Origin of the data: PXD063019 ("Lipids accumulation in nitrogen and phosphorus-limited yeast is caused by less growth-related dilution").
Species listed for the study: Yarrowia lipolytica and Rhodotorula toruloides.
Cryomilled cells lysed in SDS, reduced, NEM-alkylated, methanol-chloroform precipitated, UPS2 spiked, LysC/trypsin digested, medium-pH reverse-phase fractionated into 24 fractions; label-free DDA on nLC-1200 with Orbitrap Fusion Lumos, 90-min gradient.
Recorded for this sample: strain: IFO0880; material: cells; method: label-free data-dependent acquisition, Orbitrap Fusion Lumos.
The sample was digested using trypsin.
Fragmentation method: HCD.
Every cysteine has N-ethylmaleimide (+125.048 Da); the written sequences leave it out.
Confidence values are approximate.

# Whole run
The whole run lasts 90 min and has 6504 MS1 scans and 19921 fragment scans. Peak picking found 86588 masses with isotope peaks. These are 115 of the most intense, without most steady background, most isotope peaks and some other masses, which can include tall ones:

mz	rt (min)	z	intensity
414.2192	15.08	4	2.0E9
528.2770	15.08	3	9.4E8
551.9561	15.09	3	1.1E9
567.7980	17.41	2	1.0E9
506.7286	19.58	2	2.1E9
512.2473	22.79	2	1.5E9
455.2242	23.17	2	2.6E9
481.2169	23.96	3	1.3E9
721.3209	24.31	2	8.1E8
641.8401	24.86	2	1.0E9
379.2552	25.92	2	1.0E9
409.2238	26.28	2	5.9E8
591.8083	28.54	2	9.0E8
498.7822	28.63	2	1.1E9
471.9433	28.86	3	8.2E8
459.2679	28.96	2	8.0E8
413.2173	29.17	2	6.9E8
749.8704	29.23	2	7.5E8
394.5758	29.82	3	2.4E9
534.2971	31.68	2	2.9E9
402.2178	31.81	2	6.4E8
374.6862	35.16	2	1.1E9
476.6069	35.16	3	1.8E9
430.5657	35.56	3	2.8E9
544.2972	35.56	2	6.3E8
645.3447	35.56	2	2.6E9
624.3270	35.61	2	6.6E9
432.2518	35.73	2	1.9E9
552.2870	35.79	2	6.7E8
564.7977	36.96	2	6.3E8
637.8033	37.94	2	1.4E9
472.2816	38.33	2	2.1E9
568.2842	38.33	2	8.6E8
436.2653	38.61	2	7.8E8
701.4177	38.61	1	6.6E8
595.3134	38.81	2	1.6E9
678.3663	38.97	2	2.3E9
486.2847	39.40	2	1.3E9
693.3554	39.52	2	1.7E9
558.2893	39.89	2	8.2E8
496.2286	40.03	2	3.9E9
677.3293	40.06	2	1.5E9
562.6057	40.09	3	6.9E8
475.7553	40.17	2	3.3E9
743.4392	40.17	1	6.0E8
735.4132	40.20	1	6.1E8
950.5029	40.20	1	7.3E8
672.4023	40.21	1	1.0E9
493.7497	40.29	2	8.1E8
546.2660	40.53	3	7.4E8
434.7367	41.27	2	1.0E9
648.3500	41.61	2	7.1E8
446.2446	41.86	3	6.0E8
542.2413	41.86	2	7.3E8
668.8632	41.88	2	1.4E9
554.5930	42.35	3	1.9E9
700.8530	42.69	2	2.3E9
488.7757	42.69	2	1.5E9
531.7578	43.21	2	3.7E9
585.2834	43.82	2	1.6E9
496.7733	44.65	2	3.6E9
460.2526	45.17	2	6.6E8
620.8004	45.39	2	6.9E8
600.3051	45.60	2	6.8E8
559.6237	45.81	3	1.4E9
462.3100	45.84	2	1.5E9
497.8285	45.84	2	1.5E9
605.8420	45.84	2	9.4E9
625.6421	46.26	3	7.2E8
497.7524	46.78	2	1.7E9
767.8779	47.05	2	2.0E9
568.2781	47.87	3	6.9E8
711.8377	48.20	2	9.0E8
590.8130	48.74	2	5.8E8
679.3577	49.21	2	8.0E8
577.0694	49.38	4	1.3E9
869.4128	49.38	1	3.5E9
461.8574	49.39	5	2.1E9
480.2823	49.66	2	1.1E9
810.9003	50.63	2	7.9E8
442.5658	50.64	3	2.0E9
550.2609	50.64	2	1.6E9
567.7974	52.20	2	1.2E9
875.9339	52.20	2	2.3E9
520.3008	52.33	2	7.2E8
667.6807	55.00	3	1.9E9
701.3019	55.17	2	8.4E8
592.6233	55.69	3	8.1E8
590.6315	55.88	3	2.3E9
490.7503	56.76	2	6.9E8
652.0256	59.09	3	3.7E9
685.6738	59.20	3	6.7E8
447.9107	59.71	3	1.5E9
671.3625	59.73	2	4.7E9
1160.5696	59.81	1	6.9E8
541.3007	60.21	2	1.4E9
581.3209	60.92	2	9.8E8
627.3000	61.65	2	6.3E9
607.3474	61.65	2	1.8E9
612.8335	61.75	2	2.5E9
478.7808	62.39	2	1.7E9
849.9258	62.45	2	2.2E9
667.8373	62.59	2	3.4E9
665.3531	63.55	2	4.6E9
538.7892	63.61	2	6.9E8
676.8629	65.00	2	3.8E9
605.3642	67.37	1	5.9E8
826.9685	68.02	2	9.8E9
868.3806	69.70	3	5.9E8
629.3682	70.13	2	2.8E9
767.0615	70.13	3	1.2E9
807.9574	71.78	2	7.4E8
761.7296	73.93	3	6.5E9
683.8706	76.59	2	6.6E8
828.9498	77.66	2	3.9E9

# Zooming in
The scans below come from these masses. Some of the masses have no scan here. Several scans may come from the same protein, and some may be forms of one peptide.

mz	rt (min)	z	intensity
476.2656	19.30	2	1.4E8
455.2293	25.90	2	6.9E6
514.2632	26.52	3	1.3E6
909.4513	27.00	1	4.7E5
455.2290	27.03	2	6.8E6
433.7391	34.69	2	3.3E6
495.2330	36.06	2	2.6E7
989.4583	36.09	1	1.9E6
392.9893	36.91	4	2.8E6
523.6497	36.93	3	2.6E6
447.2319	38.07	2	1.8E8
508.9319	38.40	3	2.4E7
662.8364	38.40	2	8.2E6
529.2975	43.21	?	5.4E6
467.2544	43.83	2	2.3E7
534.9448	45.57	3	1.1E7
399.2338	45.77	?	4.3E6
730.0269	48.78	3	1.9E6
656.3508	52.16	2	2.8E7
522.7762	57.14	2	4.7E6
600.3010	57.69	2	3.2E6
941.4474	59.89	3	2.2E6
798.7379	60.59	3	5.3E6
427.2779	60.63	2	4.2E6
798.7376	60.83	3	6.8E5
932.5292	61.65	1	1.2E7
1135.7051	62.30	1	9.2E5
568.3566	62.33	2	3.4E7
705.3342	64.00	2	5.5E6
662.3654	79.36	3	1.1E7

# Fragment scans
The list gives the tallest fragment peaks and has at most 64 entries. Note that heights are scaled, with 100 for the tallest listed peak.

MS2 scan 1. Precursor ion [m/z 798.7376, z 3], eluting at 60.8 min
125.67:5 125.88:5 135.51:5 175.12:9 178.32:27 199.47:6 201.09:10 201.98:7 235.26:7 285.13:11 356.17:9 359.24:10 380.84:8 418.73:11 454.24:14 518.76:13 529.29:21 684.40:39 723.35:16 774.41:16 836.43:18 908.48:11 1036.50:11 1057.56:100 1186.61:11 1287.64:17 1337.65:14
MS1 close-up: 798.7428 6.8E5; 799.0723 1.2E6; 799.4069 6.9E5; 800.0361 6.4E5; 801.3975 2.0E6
Match: FHAPAGAAIAEATEPSVSQAEALR, 0.99
From: DUF221-domain-containing protein (FGENESH: predicted gene_7.377, A0A0K3CLP7)
Fragment annotation: 175.12 y1, 201.09 AE internal, 285.13 b2, 356.17 b3, 359.24 y3, 418.73 b9 2+, 454.24 b10 2+, 518.76 b11 2+, 529.29 y10 2+, 723.35 b8, 774.41 y7, 836.43 b9, 1057.56 y10, 1186.61 y11, 1287.64 y12, 1337.65 b14

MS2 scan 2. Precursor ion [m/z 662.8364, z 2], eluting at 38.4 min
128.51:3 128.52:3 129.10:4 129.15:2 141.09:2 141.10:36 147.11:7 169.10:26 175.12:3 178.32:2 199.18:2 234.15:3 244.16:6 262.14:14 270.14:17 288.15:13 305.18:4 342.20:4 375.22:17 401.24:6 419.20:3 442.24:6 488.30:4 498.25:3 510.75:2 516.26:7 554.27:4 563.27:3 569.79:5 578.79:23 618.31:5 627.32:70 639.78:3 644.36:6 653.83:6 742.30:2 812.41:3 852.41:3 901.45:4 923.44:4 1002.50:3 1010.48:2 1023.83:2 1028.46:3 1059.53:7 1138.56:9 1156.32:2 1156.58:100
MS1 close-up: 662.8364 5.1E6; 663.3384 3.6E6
Match: APPGTSQMLHASK, 0.99
From: Proteophosphoglycan ppg4 (FGENESH: predicted gene_2.182, A0A0K3C925)
Fragment annotation: 129.10 y1-H2O, 141.10 a2, 147.11 y1, 169.10 b2, 234.15 y2, 288.15 y3-NH3, 305.18 y3, 442.24 y4, 510.75 b10 2+, 569.79 y11-H2O 2+, 578.79 y11 2+, 618.31 y12-H2O 2+, 627.32 y12 2+, 653.83 precursor-H2O 2+, 901.45 y8, 1002.50 y9, 1059.53 y10, 1138.56 y11-H2O, 1156.58 y11

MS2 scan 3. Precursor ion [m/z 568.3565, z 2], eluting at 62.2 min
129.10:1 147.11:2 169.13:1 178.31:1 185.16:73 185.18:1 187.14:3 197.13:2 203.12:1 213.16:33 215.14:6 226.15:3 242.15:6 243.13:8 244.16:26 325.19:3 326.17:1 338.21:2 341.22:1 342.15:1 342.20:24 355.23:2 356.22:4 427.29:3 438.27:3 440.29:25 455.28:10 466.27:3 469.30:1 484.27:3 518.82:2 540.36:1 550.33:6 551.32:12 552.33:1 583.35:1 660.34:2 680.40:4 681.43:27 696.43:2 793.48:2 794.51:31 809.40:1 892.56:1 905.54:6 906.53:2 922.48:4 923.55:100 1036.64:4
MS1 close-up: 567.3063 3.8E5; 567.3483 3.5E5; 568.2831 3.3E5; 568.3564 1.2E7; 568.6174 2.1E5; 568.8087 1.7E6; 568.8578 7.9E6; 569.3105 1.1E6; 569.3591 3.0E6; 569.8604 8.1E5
Match: VIEILQPVPK, 0.99
From: Proteophosphoglycan ppg4 (FGENESH: predicted gene_2.182, A0A0K3C925)
Fragment annotation: 129.10 y1-H2O, 147.11 y1, 169.13 PV-CO internal, 185.16 a2, 197.13 PV internal, 213.16 b2, 215.14 IE-CO internal, 226.15 y2-H2O, 242.15 LQ internal, 243.13 IE internal, 244.16 y2, 325.19 QPV internal, 338.21 IEI-H2O internal, 341.22 y6 2+, 342.20 b3, 355.23 ILQ internal, 356.22 IEI internal, 427.29 a4, 438.27 LQPV internal, 440.29 y4, 455.28 b4, 469.30 IEIL internal, 484.27 EILQ internal, 518.82 y9 2+, 551.32 y5-NH3, 681.43 y6, 696.43 b6, 793.48 b7, 794.51 y7, 905.54 y8-H2O, 906.53 y8-NH3, 923.55 y8, 1036.64 y9

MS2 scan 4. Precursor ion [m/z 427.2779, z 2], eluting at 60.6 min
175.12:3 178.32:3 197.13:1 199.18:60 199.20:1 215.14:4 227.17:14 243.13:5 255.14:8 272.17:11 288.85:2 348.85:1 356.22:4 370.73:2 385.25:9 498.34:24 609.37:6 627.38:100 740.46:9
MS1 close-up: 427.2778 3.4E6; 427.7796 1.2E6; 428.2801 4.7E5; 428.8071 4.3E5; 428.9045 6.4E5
Match: LIEIIPR, 0.80 or ILELLPR, 0.15
Mass alone cannot separate the I and L versions.
From: Proteophosphoglycan ppg4 (FGENESH: predicted gene_2.182, A0A0K3C925)
Fragment annotation, taking the likeliest candidate: 175.12 y1, 199.18 a2, 215.14 IE-CO internal, 227.17 b2, 243.13 IE internal, 255.14 y2-NH3, 272.17 y2, 356.22 b3, 370.73 y6 2+, 385.25 y3, 498.34 y4, 609.37 y5-H2O, 627.38 y5, 740.46 y6

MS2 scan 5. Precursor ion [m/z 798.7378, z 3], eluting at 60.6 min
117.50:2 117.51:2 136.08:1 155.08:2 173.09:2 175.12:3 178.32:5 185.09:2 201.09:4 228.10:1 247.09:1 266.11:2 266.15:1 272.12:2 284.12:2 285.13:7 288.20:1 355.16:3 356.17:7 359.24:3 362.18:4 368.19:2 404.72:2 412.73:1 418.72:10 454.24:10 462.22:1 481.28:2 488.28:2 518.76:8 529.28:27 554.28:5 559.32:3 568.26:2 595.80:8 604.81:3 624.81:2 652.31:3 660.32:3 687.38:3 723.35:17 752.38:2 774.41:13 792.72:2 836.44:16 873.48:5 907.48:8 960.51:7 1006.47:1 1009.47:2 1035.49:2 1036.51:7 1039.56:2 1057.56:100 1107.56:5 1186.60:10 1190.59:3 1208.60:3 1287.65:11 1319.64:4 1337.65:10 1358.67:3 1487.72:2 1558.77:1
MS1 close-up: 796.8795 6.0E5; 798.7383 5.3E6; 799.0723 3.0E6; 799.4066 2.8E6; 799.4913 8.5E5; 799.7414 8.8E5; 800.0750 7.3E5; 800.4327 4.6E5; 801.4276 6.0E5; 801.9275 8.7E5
Same precursor as scan 1 and at about the same time. Recurring here: scan 1's b14, y1, y3, y7, y10, y10 2+, y11 and y12.
Match: FHAPAGAAIAEATEPSVSQAEALR, 0.99
From: DUF221-domain-containing protein (FGENESH: predicted gene_7.377, A0A0K3CLP7)
Fragment annotation: 155.08 AT-H2O internal, 173.09 AT internal, 175.12 y1, 185.09 PS internal, 201.09 AE internal, 272.12 AEA internal, 285.13 b2, 288.20 y2, 356.17 b3, 359.24 y3, 362.18 b8 2+, 368.19 PAGAA internal, 418.72 b9 2+, 454.24 b10 2+, 481.28 PAGAAI internal, 488.28 y4, 518.76 b11 2+, 529.28 y10 2+, 554.28 b12 2+, 559.32 y5, 595.80 b13-H2O 2+, 604.81 b13 2+, 652.31 b7, 660.32 b14-H2O 2+, 687.38 y6, 723.35 b8, 774.41 y7, 836.44 b9, 873.48 y8, 907.48 b10, 960.51 y9, 1009.47 b21-H2O 2+, 1036.51 b11, 1057.56 y10, 1107.56 b12, 1186.60 y11, 1190.59 b13-H2O, 1208.60 b13, 1287.65 y12, 1319.64 b14-H2O, 1337.65 b14, 1487.72 y14, 1558.77 y15

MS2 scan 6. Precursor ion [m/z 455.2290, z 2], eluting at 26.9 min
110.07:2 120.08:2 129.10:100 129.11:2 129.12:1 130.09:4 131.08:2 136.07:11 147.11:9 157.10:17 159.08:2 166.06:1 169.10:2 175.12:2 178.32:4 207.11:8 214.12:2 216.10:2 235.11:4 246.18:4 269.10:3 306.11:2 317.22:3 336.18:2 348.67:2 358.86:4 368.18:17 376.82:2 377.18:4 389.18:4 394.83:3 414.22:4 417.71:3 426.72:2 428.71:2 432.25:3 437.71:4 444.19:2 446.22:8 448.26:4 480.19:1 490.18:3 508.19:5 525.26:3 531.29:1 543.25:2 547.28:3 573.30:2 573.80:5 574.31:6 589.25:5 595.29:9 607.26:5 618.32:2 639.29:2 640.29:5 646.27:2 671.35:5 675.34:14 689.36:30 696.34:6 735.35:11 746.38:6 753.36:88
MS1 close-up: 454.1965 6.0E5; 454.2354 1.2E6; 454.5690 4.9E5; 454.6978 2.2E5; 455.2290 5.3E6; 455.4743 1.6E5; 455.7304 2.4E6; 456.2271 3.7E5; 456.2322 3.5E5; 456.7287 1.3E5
Match: GVGTM[+15.9949]MAVK, 0.98
From: mannose-1-phosphate guanylyltransferase (Rt10032_c13g5028, A0A511KKW9)
Fragment annotation: 129.10 a2, 130.09 y1-NH3, 131.08 GT-CO internal, 147.11 y1, 157.10 b2, 159.08 GT internal, 214.12 b3, 246.18 y2, 306.11 GTM[+15.9949] internal, 317.22 y3, 348.67 y6 2+, 368.18 y7-H2O 2+, 377.18 y7 2+, 417.71 y8-H2O 2+, 426.72 y8 2+, 444.19 b5-H2O, 446.22 precursor-H2O 2+, 448.26 y4, 531.29 y5-CH4SO, 595.29 y5, 646.27 b7-H2O, 689.36 y7-CH4SO, 696.34 y6, 735.35 y7-H2O, 753.36 y7

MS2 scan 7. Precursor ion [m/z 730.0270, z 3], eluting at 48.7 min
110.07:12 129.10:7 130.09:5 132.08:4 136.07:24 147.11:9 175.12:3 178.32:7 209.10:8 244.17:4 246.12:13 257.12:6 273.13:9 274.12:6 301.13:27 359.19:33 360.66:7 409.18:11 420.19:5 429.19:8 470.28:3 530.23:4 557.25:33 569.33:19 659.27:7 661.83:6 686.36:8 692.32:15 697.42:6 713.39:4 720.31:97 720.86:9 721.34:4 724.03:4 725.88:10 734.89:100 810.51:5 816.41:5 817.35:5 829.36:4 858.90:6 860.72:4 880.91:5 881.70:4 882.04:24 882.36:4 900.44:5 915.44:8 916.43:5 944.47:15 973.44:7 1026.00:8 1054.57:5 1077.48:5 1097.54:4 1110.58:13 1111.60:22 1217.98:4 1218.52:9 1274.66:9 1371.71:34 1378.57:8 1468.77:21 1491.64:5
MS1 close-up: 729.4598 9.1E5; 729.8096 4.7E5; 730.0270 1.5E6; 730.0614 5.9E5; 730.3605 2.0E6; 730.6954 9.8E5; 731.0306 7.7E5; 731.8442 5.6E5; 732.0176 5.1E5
Match: HYGAQYPPYGDELKPIPDK, 0.99
From: Proteophosphoglycan ppg4 (FGENESH: predicted gene_2.182, A0A0K3C925)
Fragment annotation: 110.07 Imm-H, 129.10 y1-H2O, 130.09 y1-NH3, 136.07 Imm-Y, 147.11 y1, 257.12 GAQ internal, 273.13 a2, 301.13 b2, 359.19 y3, 360.66 b6 2+, 409.18 b7 2+, 420.19 YGAQ internal, 429.19 b4, 470.28 y8 2+, 557.25 b5, 569.33 y5, 659.27 PPYGDE internal, 686.36 y12 2+, 692.32 a6, 697.42 y6, 720.31 b6, 724.03 precursor-H2O 3+, 725.88 y13-H2O 2+, 734.89 y13 2+, 810.51 y7, 816.41 y14 2+, 817.35 b7, 858.90 b15 2+, 915.44 b16 2+, 944.47 y17 2+, 1026.00 y18 2+, 1054.57 y9, 1077.48 b9, 1111.60 y10, 1274.66 y11, 1371.71 y12, 1378.57 b12, 1468.77 y13, 1491.64 b13

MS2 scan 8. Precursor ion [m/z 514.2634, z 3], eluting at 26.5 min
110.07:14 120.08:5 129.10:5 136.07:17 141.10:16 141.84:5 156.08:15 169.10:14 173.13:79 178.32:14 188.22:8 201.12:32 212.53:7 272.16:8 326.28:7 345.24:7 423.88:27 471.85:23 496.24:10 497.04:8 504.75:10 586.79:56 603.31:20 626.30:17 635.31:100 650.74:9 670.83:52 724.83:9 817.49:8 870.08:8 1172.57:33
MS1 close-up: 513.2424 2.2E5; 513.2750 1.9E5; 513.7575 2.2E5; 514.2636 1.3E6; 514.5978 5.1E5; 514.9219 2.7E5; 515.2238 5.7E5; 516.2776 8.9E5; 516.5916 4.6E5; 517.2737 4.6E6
Match: TVAPPGTSQM[+15.9949]LHASK, 0.60
From: Proteophosphoglycan ppg4 (FGENESH: predicted gene_2.182, A0A0K3C925), if the peptide is right
Fragment annotation: 110.07 Imm-H, 129.10 y1-H2O, 141.10 AP-CO internal, 169.10 AP internal, 173.13 a2, 201.12 b2, 272.16 b3, 423.88 y12 3+, 586.79 y11 2+, 603.31 y12-CH4SO 2+, 626.30 y12-H2O 2+, 635.31 y12 2+, 670.83 y13 2+, 1172.57 y11

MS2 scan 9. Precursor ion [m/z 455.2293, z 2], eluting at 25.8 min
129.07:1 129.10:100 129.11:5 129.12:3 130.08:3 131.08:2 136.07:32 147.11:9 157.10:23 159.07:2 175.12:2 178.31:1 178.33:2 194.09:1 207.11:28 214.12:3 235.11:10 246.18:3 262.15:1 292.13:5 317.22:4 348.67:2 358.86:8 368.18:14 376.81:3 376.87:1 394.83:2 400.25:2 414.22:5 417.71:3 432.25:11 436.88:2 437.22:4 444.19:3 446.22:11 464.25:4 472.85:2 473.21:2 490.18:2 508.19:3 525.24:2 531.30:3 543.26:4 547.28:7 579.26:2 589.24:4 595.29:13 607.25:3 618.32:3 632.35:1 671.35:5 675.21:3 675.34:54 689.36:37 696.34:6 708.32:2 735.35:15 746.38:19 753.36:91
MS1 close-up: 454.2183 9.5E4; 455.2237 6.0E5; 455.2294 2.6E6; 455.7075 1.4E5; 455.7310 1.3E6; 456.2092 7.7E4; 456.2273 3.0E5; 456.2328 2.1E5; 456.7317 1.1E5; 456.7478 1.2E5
The same precursor as scan 6. A modification may sit on another residue here, which would move the fragments between the two sites. The peaks in common include that scan's b3, y1, y2, y3, y5, y6, y6 2+ and y7.
Match: GVGTMM[+15.9949]AVK, 0.65 or GVGTM[+15.9949]MAVK, 0.30
The peaks do not settle the modification site.
From: mannose-1-phosphate guanylyltransferase (Rt10032_c13g5028, A0A511KKW9)
Fragment annotation, taking the likeliest candidate: 129.10 a2, 130.08 y1-NH3, 131.08 GT-CO internal, 147.11 y1, 157.10 b2, 159.07 GT internal, 214.12 b3, 246.18 y2, 317.22 y3, 348.67 y6 2+, 368.18 y7-H2O 2+, 400.25 y4-CH4SO, 417.71 y8-H2O 2+, 446.22 precursor-H2O 2+, 464.25 y4, 531.30 y5-CH4SO, 595.29 y5, 689.36 y7-CH4SO, 696.34 y6, 735.35 y7-H2O, 753.36 y7
Probable co-eluting peptide: YAGADGLSR, 2+, precursor 455.22. Ions: 175.12 y1, 235.11 b2, 262.15 y2, 292.13 b3, 432.25 y4, 547.28 y5, 675.34 y7, 746.38 y8

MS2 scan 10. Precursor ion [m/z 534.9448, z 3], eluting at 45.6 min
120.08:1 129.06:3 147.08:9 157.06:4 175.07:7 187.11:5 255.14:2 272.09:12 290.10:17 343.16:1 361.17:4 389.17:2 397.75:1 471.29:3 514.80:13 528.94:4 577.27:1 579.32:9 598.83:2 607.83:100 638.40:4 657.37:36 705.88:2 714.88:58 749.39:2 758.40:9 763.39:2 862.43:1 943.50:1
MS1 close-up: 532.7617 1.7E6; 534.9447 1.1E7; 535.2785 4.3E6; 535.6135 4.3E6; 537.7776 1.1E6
Match: SSDVGESFRPVVAPR, 0.99
From: Mitochondrial fission process protein 1 (Rt10032_c06g2932, A0A511KG76)
Fragment annotation: 120.08 Imm-F, 147.08 a2, 157.06 b2-H2O, 175.07 b2, 255.14 y2-NH3, 272.09 b3-H2O, 290.10 b3, 361.17 a4, 389.17 b4, 397.75 y7 2+, 471.29 y8 2+, 514.80 y9 2+, 528.94 precursor-H2O 3+, 579.32 y10 2+, 598.83 y11-H2O 2+, 607.83 y11 2+, 638.40 y6, 657.37 y12 2+, 705.88 y13-H2O 2+, 714.88 y13 2+, 749.39 y14-H2O 2+, 758.40 y14 2+

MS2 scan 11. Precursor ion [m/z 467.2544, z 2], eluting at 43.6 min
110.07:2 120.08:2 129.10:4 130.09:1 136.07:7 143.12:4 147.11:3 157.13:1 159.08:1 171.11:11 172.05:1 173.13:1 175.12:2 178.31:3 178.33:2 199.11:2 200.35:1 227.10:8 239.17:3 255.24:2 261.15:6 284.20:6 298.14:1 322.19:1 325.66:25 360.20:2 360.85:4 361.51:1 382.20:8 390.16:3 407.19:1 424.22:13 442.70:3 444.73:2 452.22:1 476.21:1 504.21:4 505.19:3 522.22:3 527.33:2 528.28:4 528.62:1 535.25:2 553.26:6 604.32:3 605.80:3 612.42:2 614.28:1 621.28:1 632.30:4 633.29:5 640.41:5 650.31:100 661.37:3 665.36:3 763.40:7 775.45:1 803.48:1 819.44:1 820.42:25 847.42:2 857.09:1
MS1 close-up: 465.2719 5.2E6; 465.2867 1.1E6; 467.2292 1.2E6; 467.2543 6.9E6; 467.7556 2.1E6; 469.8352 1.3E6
Match: LGLPEYNK, 0.99
From: Pre-mRNA-splicing factor SLU7 (AAT19DRAFT_13474, A0A2T0AEN5)
Fragment annotation: 129.10 y1-H2O, 130.09 y1-NH3, 136.07 Imm-Y, 143.12 a2, 147.11 y1, 171.11 b2, 199.11 PE-CO internal, 227.10 PE internal, 261.15 y2, 284.20 b3, 325.66 y5 2+, 382.20 y6 2+, 390.16 PEY internal, 407.19 y3-NH3, 424.22 y3, 504.21 PEYN internal, 535.25 y4-H2O, 553.26 y4, 632.30 y5-H2O, 633.29 y5-NH3, 650.31 y5, 763.40 y6, 820.42 y7

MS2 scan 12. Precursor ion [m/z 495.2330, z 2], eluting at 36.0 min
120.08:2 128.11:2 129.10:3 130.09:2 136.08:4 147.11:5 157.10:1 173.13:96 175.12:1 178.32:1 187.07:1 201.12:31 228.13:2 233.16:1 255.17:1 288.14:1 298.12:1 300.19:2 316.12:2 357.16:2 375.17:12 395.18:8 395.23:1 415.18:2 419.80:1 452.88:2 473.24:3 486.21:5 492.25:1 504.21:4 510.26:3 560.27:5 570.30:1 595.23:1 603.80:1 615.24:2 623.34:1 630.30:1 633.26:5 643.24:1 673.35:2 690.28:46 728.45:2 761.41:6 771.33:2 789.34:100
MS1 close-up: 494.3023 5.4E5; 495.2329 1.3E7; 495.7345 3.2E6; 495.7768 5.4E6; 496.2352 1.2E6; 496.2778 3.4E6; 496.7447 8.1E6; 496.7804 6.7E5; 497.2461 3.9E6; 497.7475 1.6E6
Match: SIVGEECK, 0.99
From: mannose-1-phosphate guanylyltransferase (Rt10032_c13g5028, A0A511KKW9)
Fragment annotation: 129.10 y1-H2O, 130.09 y1-NH3, 147.11 y1, 157.10 VG internal, 173.13 a2, 187.07 GE internal, 201.12 b2, 300.19 b3, 316.12 GEE internal, 357.16 y2-H2O, 375.17 y2, 395.18 y6 2+, 415.18 VGEE internal, 504.21 y3, 615.24 y4-H2O, 633.26 y4, 690.28 y5, 771.33 y6-H2O, 789.34 y6

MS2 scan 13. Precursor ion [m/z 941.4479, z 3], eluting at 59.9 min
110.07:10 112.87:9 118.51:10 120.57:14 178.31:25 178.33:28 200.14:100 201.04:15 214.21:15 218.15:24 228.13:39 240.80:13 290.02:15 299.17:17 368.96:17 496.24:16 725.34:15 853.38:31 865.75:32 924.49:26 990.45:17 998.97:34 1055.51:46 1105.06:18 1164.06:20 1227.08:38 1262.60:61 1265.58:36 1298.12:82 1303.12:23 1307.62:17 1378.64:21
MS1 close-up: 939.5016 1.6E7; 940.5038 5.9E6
Match: NIAADEVIHDSAAHLNGLQGQGDYDAK, 0.90
From: Pre-mRNA-splicing factor SLU7 (AAT19DRAFT_13474, A0A2T0AEN5)
Fragment annotation: 110.07 Imm-H, 200.14 a2, 218.15 y2, 228.13 b2, 299.17 b3, 496.24 y4, 853.38 y8, 865.75 y25 3+, 990.45 y19-NH3 2+, 998.97 y19 2+, 1055.51 y20 2+, 1105.06 y21 2+, 1164.06 b23 2+, 1227.08 y23 2+, 1262.60 y24 2+, 1265.58 y12, 1298.12 y25 2+, 1303.12 b25 2+, 1307.62 b13, 1378.64 y13

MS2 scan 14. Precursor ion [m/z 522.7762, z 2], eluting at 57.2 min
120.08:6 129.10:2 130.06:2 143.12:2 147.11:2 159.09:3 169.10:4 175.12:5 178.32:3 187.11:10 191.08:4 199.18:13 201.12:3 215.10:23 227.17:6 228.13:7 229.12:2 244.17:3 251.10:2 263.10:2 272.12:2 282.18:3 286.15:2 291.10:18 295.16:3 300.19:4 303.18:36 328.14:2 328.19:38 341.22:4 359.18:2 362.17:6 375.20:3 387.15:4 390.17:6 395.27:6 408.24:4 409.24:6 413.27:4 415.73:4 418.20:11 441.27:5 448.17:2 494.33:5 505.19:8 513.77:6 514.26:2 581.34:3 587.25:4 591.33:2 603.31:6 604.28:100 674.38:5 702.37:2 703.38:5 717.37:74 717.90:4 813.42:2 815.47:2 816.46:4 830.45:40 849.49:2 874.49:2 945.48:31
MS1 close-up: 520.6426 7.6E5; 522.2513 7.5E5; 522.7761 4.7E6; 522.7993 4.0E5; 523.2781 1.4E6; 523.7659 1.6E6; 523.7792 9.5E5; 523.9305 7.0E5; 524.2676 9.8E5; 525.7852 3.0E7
Match: VDIIWDQR, 0.99
From: Uncharacterized protein (FGENESH: predicted gene_2.99, A0A0K3C5S7)
Fragment annotation: 159.09 Imm-W, 175.12 y1, 187.11 a2, 199.18 II-CO internal, 201.12 DI-CO internal, 215.10 b2, 227.17 II internal, 229.12 DI internal, 286.15 y2-NH3, 300.19 a3, 303.18 y2, 328.19 b3, 359.18 y5 2+, 413.27 a4, 415.73 y6 2+, 418.20 y3, 441.27 b4, 513.77 precursor-H2O 2+, 514.26 precursor-NH3 2+, 587.25 y4-NH3, 604.28 y4, 717.37 y5, 813.42 y6-NH3, 830.45 y6, 945.48 y7

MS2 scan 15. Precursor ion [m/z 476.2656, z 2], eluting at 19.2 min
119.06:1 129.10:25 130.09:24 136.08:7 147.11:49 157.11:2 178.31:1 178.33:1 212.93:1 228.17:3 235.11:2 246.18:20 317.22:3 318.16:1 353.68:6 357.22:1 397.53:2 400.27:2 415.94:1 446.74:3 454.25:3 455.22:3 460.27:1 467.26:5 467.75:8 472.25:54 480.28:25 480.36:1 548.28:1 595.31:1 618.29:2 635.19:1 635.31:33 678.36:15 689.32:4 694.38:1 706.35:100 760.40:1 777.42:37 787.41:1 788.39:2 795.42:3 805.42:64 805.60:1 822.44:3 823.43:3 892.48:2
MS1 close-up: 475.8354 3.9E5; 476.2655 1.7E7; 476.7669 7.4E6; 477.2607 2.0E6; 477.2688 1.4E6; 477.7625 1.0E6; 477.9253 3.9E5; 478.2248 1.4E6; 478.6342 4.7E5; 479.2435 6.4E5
Match: RTVDYAVK, 0.99
From: Probable electron transfer flavoprotein subunit beta (RHTO0S_09e04148g, A0A061BBX0)
Fragment annotation: 129.10 y1-H2O, 130.09 y1-NH3, 136.08 Imm-Y, 147.11 y1, 228.17 y2-H2O, 235.11 YA internal, 246.18 y2, 317.22 y3, 318.16 b5 2+, 353.68 b6 2+, 357.22 b3, 455.22 b4-NH3, 467.26 precursor-H2O 2+, 467.75 precursor-NH3 2+, 472.25 b4, 480.28 y4, 595.31 y5, 618.29 b5-NH3, 635.31 b5, 678.36 a6, 689.32 b6-NH3, 694.38 y6, 706.35 b6, 777.42 a7, 787.41 b7-H2O, 788.39 b7-NH3, 795.42 y7, 805.42 b7

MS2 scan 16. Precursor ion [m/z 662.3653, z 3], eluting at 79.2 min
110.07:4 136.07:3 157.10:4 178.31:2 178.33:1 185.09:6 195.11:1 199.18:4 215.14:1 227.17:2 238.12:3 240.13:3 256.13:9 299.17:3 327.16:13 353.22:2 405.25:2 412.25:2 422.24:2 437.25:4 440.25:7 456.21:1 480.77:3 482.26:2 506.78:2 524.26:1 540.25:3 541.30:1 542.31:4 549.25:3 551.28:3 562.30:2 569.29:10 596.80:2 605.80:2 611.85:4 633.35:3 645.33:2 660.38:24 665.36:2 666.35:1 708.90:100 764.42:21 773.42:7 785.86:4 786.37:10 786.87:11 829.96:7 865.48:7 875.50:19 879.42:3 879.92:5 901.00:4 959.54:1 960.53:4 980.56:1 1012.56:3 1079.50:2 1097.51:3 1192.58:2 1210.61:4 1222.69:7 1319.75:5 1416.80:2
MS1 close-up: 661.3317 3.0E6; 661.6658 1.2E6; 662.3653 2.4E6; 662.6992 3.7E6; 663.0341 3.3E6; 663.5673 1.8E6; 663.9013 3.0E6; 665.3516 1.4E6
Match: SPAALEPPPLHPILDYVR, 0.99
From: Proteophosphoglycan ppg4 (FGENESH: predicted gene_2.182, A0A0K3C925)
Fragment annotation: 110.07 Imm-H, 136.07 Imm-Y, 157.10 a2, 185.09 b2, 195.11 PP internal, 199.18 IL-CO internal, 227.17 IL internal, 238.12 b3-H2O, 240.13 PAA internal, 256.13 b3, 299.17 a4, 327.16 b4, 353.22 PAAL internal, 405.25 PPPL internal, 412.25 a5, 422.24 b5-H2O, 437.25 y3, 440.25 b5, 482.26 PAALE internal, 506.78 y8 2+, 541.30 a6, 542.31 PPPLH internal, 551.28 b6-H2O, 569.29 b6, 611.85 y10 2+, 633.35 y17 3+, 660.38 y11 2+, 665.36 y5, 666.35 b7, 708.90 y12 2+, 764.42 y13-H2O 2+, 773.42 y13 2+, 829.96 y14 2+, 865.48 y15 2+, 875.50 y7, 901.00 y16 2+, 1012.56 y8, 1222.69 y10, 1319.75 y11, 1416.80 y12

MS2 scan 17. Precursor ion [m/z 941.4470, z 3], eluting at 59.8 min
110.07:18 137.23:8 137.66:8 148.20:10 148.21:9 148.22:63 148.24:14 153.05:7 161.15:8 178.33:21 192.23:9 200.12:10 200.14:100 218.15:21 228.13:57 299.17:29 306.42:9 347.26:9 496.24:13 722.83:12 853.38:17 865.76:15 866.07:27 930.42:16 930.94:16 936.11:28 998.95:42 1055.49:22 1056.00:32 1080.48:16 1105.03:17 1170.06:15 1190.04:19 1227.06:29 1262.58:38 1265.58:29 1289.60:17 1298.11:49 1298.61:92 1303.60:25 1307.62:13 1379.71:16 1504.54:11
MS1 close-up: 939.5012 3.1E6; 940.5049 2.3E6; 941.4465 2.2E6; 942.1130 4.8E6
The same precursor as scan 13 and at about the same time. Recurring here: scan 13's y8, y12, y19 2+, y20 2+, y21 2+, y23 2+, y24 2+ and y25 2+.
Match: NIAADEVIHDSAAHLNGLQGQGDYDAK, 0.90
From: Pre-mRNA-splicing factor SLU7 (AAT19DRAFT_13474, A0A2T0AEN5)
Fragment annotation: 110.07 Imm-H, 200.14 a2, 218.15 y2, 228.13 b2, 299.17 b3, 496.24 y4, 722.83 b14 2+, 853.38 y8, 930.42 y18 2+, 998.95 y19 2+, 1055.49 y20 2+, 1056.00 y20 2+ isotope, 1105.03 y21 2+, 1227.06 y23 2+, 1262.58 y24 2+, 1265.58 y12, 1289.60 b13-H2O, 1298.11 y25 2+, 1298.61 y25 2+ isotope, 1307.62 b13

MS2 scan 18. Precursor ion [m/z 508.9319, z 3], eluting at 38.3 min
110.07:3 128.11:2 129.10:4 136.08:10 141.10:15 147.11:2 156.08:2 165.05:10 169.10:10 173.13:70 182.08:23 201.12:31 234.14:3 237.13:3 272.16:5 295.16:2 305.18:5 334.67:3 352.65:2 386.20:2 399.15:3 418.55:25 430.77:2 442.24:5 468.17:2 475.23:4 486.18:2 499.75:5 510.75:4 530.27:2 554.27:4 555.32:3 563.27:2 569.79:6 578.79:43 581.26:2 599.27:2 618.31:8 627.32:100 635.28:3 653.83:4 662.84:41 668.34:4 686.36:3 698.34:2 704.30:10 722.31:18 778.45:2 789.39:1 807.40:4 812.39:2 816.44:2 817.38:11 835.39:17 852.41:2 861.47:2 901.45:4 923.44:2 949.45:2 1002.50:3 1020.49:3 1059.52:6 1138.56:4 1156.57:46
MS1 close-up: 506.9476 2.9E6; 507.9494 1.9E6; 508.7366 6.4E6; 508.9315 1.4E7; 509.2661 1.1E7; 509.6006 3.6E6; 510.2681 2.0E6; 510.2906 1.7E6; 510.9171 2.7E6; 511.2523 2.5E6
Against scan 2, this peptide measures about 200.12 Da heavier. The two peak together, so the shorter may have broken off the longer in the ion source. The peaks in common include scan 2's y3, y4, y8, y9, y10, y11, y11 2+ and y12 2+.
Match: TVAPPGTSQMLHASK, 0.99
From: Proteophosphoglycan ppg4 (FGENESH: predicted gene_2.182, A0A0K3C925)
Fragment annotation: 110.07 Imm-H, 129.10 y1-H2O, 141.10 AP-CO internal, 147.11 y1, 169.10 AP internal, 173.13 a2, 201.12 b2, 234.14 y2, 272.16 b3, 305.18 y3, 418.55 y12 3+, 442.24 y4, 530.27 y10 2+, 555.32 y5, 569.79 y11-H2O 2+, 578.79 y11 2+, 618.31 y12-H2O 2+, 627.32 y12 2+, 653.83 y13-H2O 2+, 662.84 y13 2+, 686.36 y6, 901.45 y8, 1002.50 y9, 1059.52 y10, 1138.56 y11-H2O, 1156.57 y11

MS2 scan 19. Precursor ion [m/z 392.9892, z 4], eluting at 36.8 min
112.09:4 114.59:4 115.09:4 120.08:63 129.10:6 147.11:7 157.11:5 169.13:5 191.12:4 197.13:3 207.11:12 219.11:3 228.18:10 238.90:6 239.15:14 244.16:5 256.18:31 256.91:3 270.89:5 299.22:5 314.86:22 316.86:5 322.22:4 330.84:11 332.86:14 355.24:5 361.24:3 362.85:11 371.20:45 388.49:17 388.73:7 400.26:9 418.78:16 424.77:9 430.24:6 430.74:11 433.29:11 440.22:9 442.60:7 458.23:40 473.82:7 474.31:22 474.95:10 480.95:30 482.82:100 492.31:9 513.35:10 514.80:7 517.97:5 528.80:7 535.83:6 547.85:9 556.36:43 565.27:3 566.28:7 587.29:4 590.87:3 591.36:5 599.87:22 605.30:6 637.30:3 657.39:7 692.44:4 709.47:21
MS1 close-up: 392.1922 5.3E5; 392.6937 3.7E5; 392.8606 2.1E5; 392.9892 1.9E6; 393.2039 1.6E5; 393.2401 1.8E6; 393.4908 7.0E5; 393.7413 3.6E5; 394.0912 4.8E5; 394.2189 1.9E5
Match: RVDSFVRPVIRPK, 0.99
From: Proteophosphoglycan ppg4 (FGENESH: predicted gene_2.182, A0A0K3C925)
Fragment annotation: 112.09 Imm-R-NH3, 120.08 b2-NH3 2+, 129.10 y1-H2O, 147.11 y1, 169.13 PV-CO internal, 197.13 PV internal, 228.18 a2, 239.15 b2-NH3, 244.16 y2, 256.18 b2, 322.22 y8 3+, 355.24 y6 2+, 371.20 b3, 388.49 precursor-H2O 4+, 388.73 precursor-NH3 4+, 400.26 y3, 424.77 y7-NH3 2+, 430.24 a4, 430.74 b7 2+, 433.29 y7 2+, 440.22 b4-H2O, 442.60 b11 3+, 458.23 b4, 474.31 y8-NH3 2+, 474.95 b12 3+, 482.82 y8 2+, 513.35 y4, 528.80 b9 2+, 547.85 y9-NH3 2+, 556.36 y9 2+, 587.29 b5-H2O, 590.87 y10-H2O 2+, 591.36 y10-NH3 2+, 599.87 y10 2+, 605.30 b5, 657.39 y11 2+, 692.44 y6-NH3, 709.47 y6

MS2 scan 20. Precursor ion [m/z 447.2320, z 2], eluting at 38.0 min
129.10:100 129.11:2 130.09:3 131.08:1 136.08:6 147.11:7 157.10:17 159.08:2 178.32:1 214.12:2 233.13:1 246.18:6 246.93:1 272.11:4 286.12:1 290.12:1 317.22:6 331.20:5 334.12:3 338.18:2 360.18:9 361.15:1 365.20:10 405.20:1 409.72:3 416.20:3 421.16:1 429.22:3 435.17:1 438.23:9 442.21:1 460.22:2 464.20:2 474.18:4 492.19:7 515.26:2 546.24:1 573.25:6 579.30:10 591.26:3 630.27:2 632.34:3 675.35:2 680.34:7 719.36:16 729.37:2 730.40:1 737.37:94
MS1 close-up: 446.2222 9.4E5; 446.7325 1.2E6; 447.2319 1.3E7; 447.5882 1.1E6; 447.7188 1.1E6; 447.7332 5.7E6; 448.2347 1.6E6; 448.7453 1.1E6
Relative to scan 6, the neutral mass is about 15.99 Da lighter. The peaks in common include that scan's b2, b3, y1, y2 and y3. Shifted by that mass: that scan's y5 to 579.30, y6 to 680.34, y7 to 737.37.
Match: GVGTMMAVK, 0.98
From: mannose-1-phosphate guanylyltransferase (Rt10032_c13g5028, A0A511KKW9)
Fragment annotation: 129.10 a2, 130.09 y1-NH3, 131.08 GT-CO internal, 147.11 y1, 157.10 b2, 159.08 GT internal, 214.12 b3, 246.18 y2, 272.11 GTM-H2O internal, 290.12 GTM internal, 317.22 y3, 334.12 MMA internal, 360.18 y7-H2O 2+, 409.72 y8-H2O 2+, 421.16 GTMM internal, 435.17 TMMA internal, 438.23 precursor-H2O 2+, 579.30 y5, 630.27 b7-H2O, 680.34 y6, 719.36 y7-H2O, 737.37 y7

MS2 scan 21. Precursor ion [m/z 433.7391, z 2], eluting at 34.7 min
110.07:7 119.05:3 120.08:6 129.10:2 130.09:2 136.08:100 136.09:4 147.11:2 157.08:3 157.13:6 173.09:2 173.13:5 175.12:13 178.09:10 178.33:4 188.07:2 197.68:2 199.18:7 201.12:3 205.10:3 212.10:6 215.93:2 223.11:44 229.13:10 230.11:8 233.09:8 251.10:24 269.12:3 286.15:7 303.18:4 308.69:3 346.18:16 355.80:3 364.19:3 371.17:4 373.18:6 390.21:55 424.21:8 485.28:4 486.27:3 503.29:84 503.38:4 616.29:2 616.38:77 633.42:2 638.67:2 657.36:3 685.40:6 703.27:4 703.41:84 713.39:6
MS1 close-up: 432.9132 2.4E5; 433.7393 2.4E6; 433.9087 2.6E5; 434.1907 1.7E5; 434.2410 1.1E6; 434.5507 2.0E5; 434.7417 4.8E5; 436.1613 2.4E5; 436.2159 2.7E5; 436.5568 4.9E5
Match: YSIISQR, 0.98
From: RHTO0S03e07558g1_1 (RHTO0S_03e07558g, A0A061AU80)
Fragment annotation: 136.08 Imm-Y, 173.13 SI-CO internal, 175.12 y1, 201.12 SI internal, 223.11 a2, 233.09 b2-H2O, 251.10 b2, 286.15 y2-NH3, 303.18 y2, 308.69 y5 2+, 346.18 b3-H2O, 373.18 y3-NH3, 390.21 y3, 485.28 y4-H2O, 486.27 y4-NH3, 503.29 y4, 616.38 y5, 685.40 y6-H2O, 703.41 y6

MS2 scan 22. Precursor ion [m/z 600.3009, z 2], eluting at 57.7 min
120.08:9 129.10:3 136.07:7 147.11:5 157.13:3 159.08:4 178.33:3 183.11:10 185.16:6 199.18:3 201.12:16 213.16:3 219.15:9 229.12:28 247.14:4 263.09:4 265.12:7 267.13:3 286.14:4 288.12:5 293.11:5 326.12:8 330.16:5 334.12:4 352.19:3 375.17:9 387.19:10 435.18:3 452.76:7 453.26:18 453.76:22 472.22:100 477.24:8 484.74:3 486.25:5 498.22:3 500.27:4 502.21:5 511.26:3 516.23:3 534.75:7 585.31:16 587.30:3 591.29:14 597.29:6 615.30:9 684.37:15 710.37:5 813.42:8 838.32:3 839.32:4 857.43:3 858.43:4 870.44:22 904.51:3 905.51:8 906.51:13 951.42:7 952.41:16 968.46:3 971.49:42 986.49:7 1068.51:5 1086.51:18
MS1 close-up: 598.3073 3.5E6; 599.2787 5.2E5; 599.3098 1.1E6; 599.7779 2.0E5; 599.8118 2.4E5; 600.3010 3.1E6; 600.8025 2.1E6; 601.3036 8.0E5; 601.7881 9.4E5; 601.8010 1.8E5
Match: LDTGEVIPCK, 0.99
From: BY PROTMAP: gi|472586996|gb|EMS24495.1| glucose inhibited division protein A [Rhodosporidium toruloides NP11] gi|647394819|emb|CDR36053.1| RHTO0S01e13168g1_1 [Rhodosporidium toruloides] (FGENESH: predicted gene_2.322, A0A0K3C9J3)
Fragment annotation: 129.10 y1-H2O, 147.11 y1, 159.08 TG internal, 185.16 VI-CO internal, 201.12 a2, 213.16 VI internal, 229.12 b2, 286.14 GEV internal, 288.12 TGE internal, 326.12 PC internal, 330.16 b3, 375.17 y2, 387.19 b4, 472.22 y3, 477.24 y8-H2O 2+, 486.25 y8 2+, 498.22 b5-H2O, 516.23 b5, 534.75 y9-H2O 2+, 585.31 y4, 587.30 a6, 591.29 precursor-H2O 2+, 597.29 b6-H2O, 615.30 b6, 684.37 y5, 710.37 b7-H2O, 813.42 y6, 870.44 y7, 971.49 y8, 1068.51 y9-H2O, 1086.51 y9

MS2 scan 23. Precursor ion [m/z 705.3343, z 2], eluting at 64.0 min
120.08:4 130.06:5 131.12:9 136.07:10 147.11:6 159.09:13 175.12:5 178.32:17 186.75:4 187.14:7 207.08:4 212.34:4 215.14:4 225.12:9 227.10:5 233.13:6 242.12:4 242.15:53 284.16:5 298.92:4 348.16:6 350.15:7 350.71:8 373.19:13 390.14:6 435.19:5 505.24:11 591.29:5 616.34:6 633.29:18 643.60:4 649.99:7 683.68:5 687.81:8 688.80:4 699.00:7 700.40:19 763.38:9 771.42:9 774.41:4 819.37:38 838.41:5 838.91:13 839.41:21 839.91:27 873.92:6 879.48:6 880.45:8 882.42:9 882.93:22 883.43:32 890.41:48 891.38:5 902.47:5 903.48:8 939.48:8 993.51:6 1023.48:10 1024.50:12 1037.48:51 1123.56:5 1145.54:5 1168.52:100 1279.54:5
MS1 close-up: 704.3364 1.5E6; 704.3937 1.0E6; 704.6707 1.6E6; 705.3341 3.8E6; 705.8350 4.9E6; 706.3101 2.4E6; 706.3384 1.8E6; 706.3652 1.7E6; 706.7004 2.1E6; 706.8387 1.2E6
Match: LQMFAWQSENR, 0.99
From: Pre-mRNA-splicing factor SLU7 (AAT19DRAFT_13474, A0A2T0AEN5)
Fragment annotation: 120.08 Imm-F, 159.09 Imm-W, 175.12 y1, 225.12 b2-NH3, 242.15 b2, 373.19 b3, 505.24 y4, 591.29 b5, 633.29 y5, 819.37 y6, 890.41 y7, 1037.48 y8, 1168.52 y9, 1279.54 y10-NH3

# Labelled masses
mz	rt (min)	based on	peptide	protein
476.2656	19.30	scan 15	RTVDYAVK	Probable electron transfer flavoprotein subunit beta (A0A061BBX0)
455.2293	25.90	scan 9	GVGTMM[+15.9949]AVK (site uncertain)	mannose-1-phosphate guanylyltransferase (A0A511KKW9)
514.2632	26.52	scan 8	TVAPPGTSQM[+15.9949]LHASK (uncertain)	Proteophosphoglycan ppg4 (A0A0K3C925), if the peptide is right
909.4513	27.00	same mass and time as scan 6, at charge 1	GVGTM[+15.9949]MAVK	mannose-1-phosphate guanylyltransferase (A0A511KKW9)
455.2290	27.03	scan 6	GVGTM[+15.9949]MAVK	mannose-1-phosphate guanylyltransferase (A0A511KKW9)
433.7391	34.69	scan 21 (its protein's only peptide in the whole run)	YSIISQR	RHTO0S03e07558g1_1 (A0A061AU80) (rests on one peptide)
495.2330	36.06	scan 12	SIVGEECK	mannose-1-phosphate guanylyltransferase (A0A511KKW9)
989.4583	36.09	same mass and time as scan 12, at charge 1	SIVGEECK	mannose-1-phosphate guanylyltransferase (A0A511KKW9)
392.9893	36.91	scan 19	RVDSFVRPVIRPK	Proteophosphoglycan ppg4 (A0A0K3C925)
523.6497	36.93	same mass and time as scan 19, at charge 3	RVDSFVRPVIRPK	Proteophosphoglycan ppg4 (A0A0K3C925)
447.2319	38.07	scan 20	GVGTMMAVK	mannose-1-phosphate guanylyltransferase (A0A511KKW9)
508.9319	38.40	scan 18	TVAPPGTSQMLHASK	Proteophosphoglycan ppg4 (A0A0K3C925)
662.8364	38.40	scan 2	APPGTSQMLHASK	Proteophosphoglycan ppg4 (A0A0K3C925)
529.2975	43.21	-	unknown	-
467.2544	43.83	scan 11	LGLPEYNK	Pre-mRNA-splicing factor SLU7 (A0A2T0AEN5)
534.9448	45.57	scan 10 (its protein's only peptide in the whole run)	SSDVGESFRPVVAPR	Mitochondrial fission process protein 1 (A0A511KG76) (rests on one peptide)
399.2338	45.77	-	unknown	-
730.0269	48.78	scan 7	HYGAQYPPYGDELKPIPDK	Proteophosphoglycan ppg4 (A0A0K3C925)
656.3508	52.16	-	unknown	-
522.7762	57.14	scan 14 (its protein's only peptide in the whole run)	VDIIWDQR	Uncharacterized protein (A0A0K3C5S7) (rests on one peptide)
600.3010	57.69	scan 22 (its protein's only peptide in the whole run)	LDTGEVIPCK	BY PROTMAP: gi|472586996|gb|EMS24495.1| glucose inhibited division protein A [Rhodosporidium toruloides NP11] gi|647394819|emb|CDR36053.1| RHTO0S01e13168g1_1 [Rhodosporidium toruloides] (A0A0K3C9J3) (rests on one peptide)
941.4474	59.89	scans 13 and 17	NIAADEVIHDSAAHLNGLQGQGDYDAK	Pre-mRNA-splicing factor SLU7 (A0A2T0AEN5)
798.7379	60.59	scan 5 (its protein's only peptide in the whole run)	FHAPAGAAIAEATEPSVSQAEALR	DUF221-domain-containing protein (A0A0K3CLP7) (rests on one peptide)
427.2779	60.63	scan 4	LIEIIPR (I or L uncertain)	Proteophosphoglycan ppg4 (A0A0K3C925)
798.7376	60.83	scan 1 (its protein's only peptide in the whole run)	FHAPAGAAIAEATEPSVSQAEALR	DUF221-domain-containing protein (A0A0K3CLP7) (rests on one peptide)
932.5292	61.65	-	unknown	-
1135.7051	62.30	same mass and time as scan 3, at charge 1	VIEILQPVPK	Proteophosphoglycan ppg4 (A0A0K3C925)
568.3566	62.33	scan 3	VIEILQPVPK	Proteophosphoglycan ppg4 (A0A0K3C925)
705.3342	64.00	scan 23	LQMFAWQSENR	Pre-mRNA-splicing factor SLU7 (A0A2T0AEN5)
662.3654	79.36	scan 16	SPAALEPPPLHPILDYVR	Proteophosphoglycan ppg4 (A0A0K3C925)

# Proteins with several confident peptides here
- Scans 2, 3, 4, 7, 16, 18 and 19: 7 peptides of Proteophosphoglycan ppg4 (FGENESH: predicted gene_2.182, A0A0K3C925). These scans cover residues 47-56, 277-291, 397-403, 628-646, 938-950 and 1338-1355 of its 1787 residues. Scan 8 may belong here too.
- Scans 6, 9, 12 and 20: 2 peptides of mannose-1-phosphate guanylyltransferase (Rt10032_c13g5028, A0A511KKW9). These scans cover residues 547-555 and 762-769 of its 825 residues.
- Scans 11, 13, 17 and 23: 3 peptides of Pre-mRNA-splicing factor SLU7 (AAT19DRAFT_13474, A0A2T0AEN5). These scans cover residues 67-74, 129-155 and 327-337 of its 575 residues.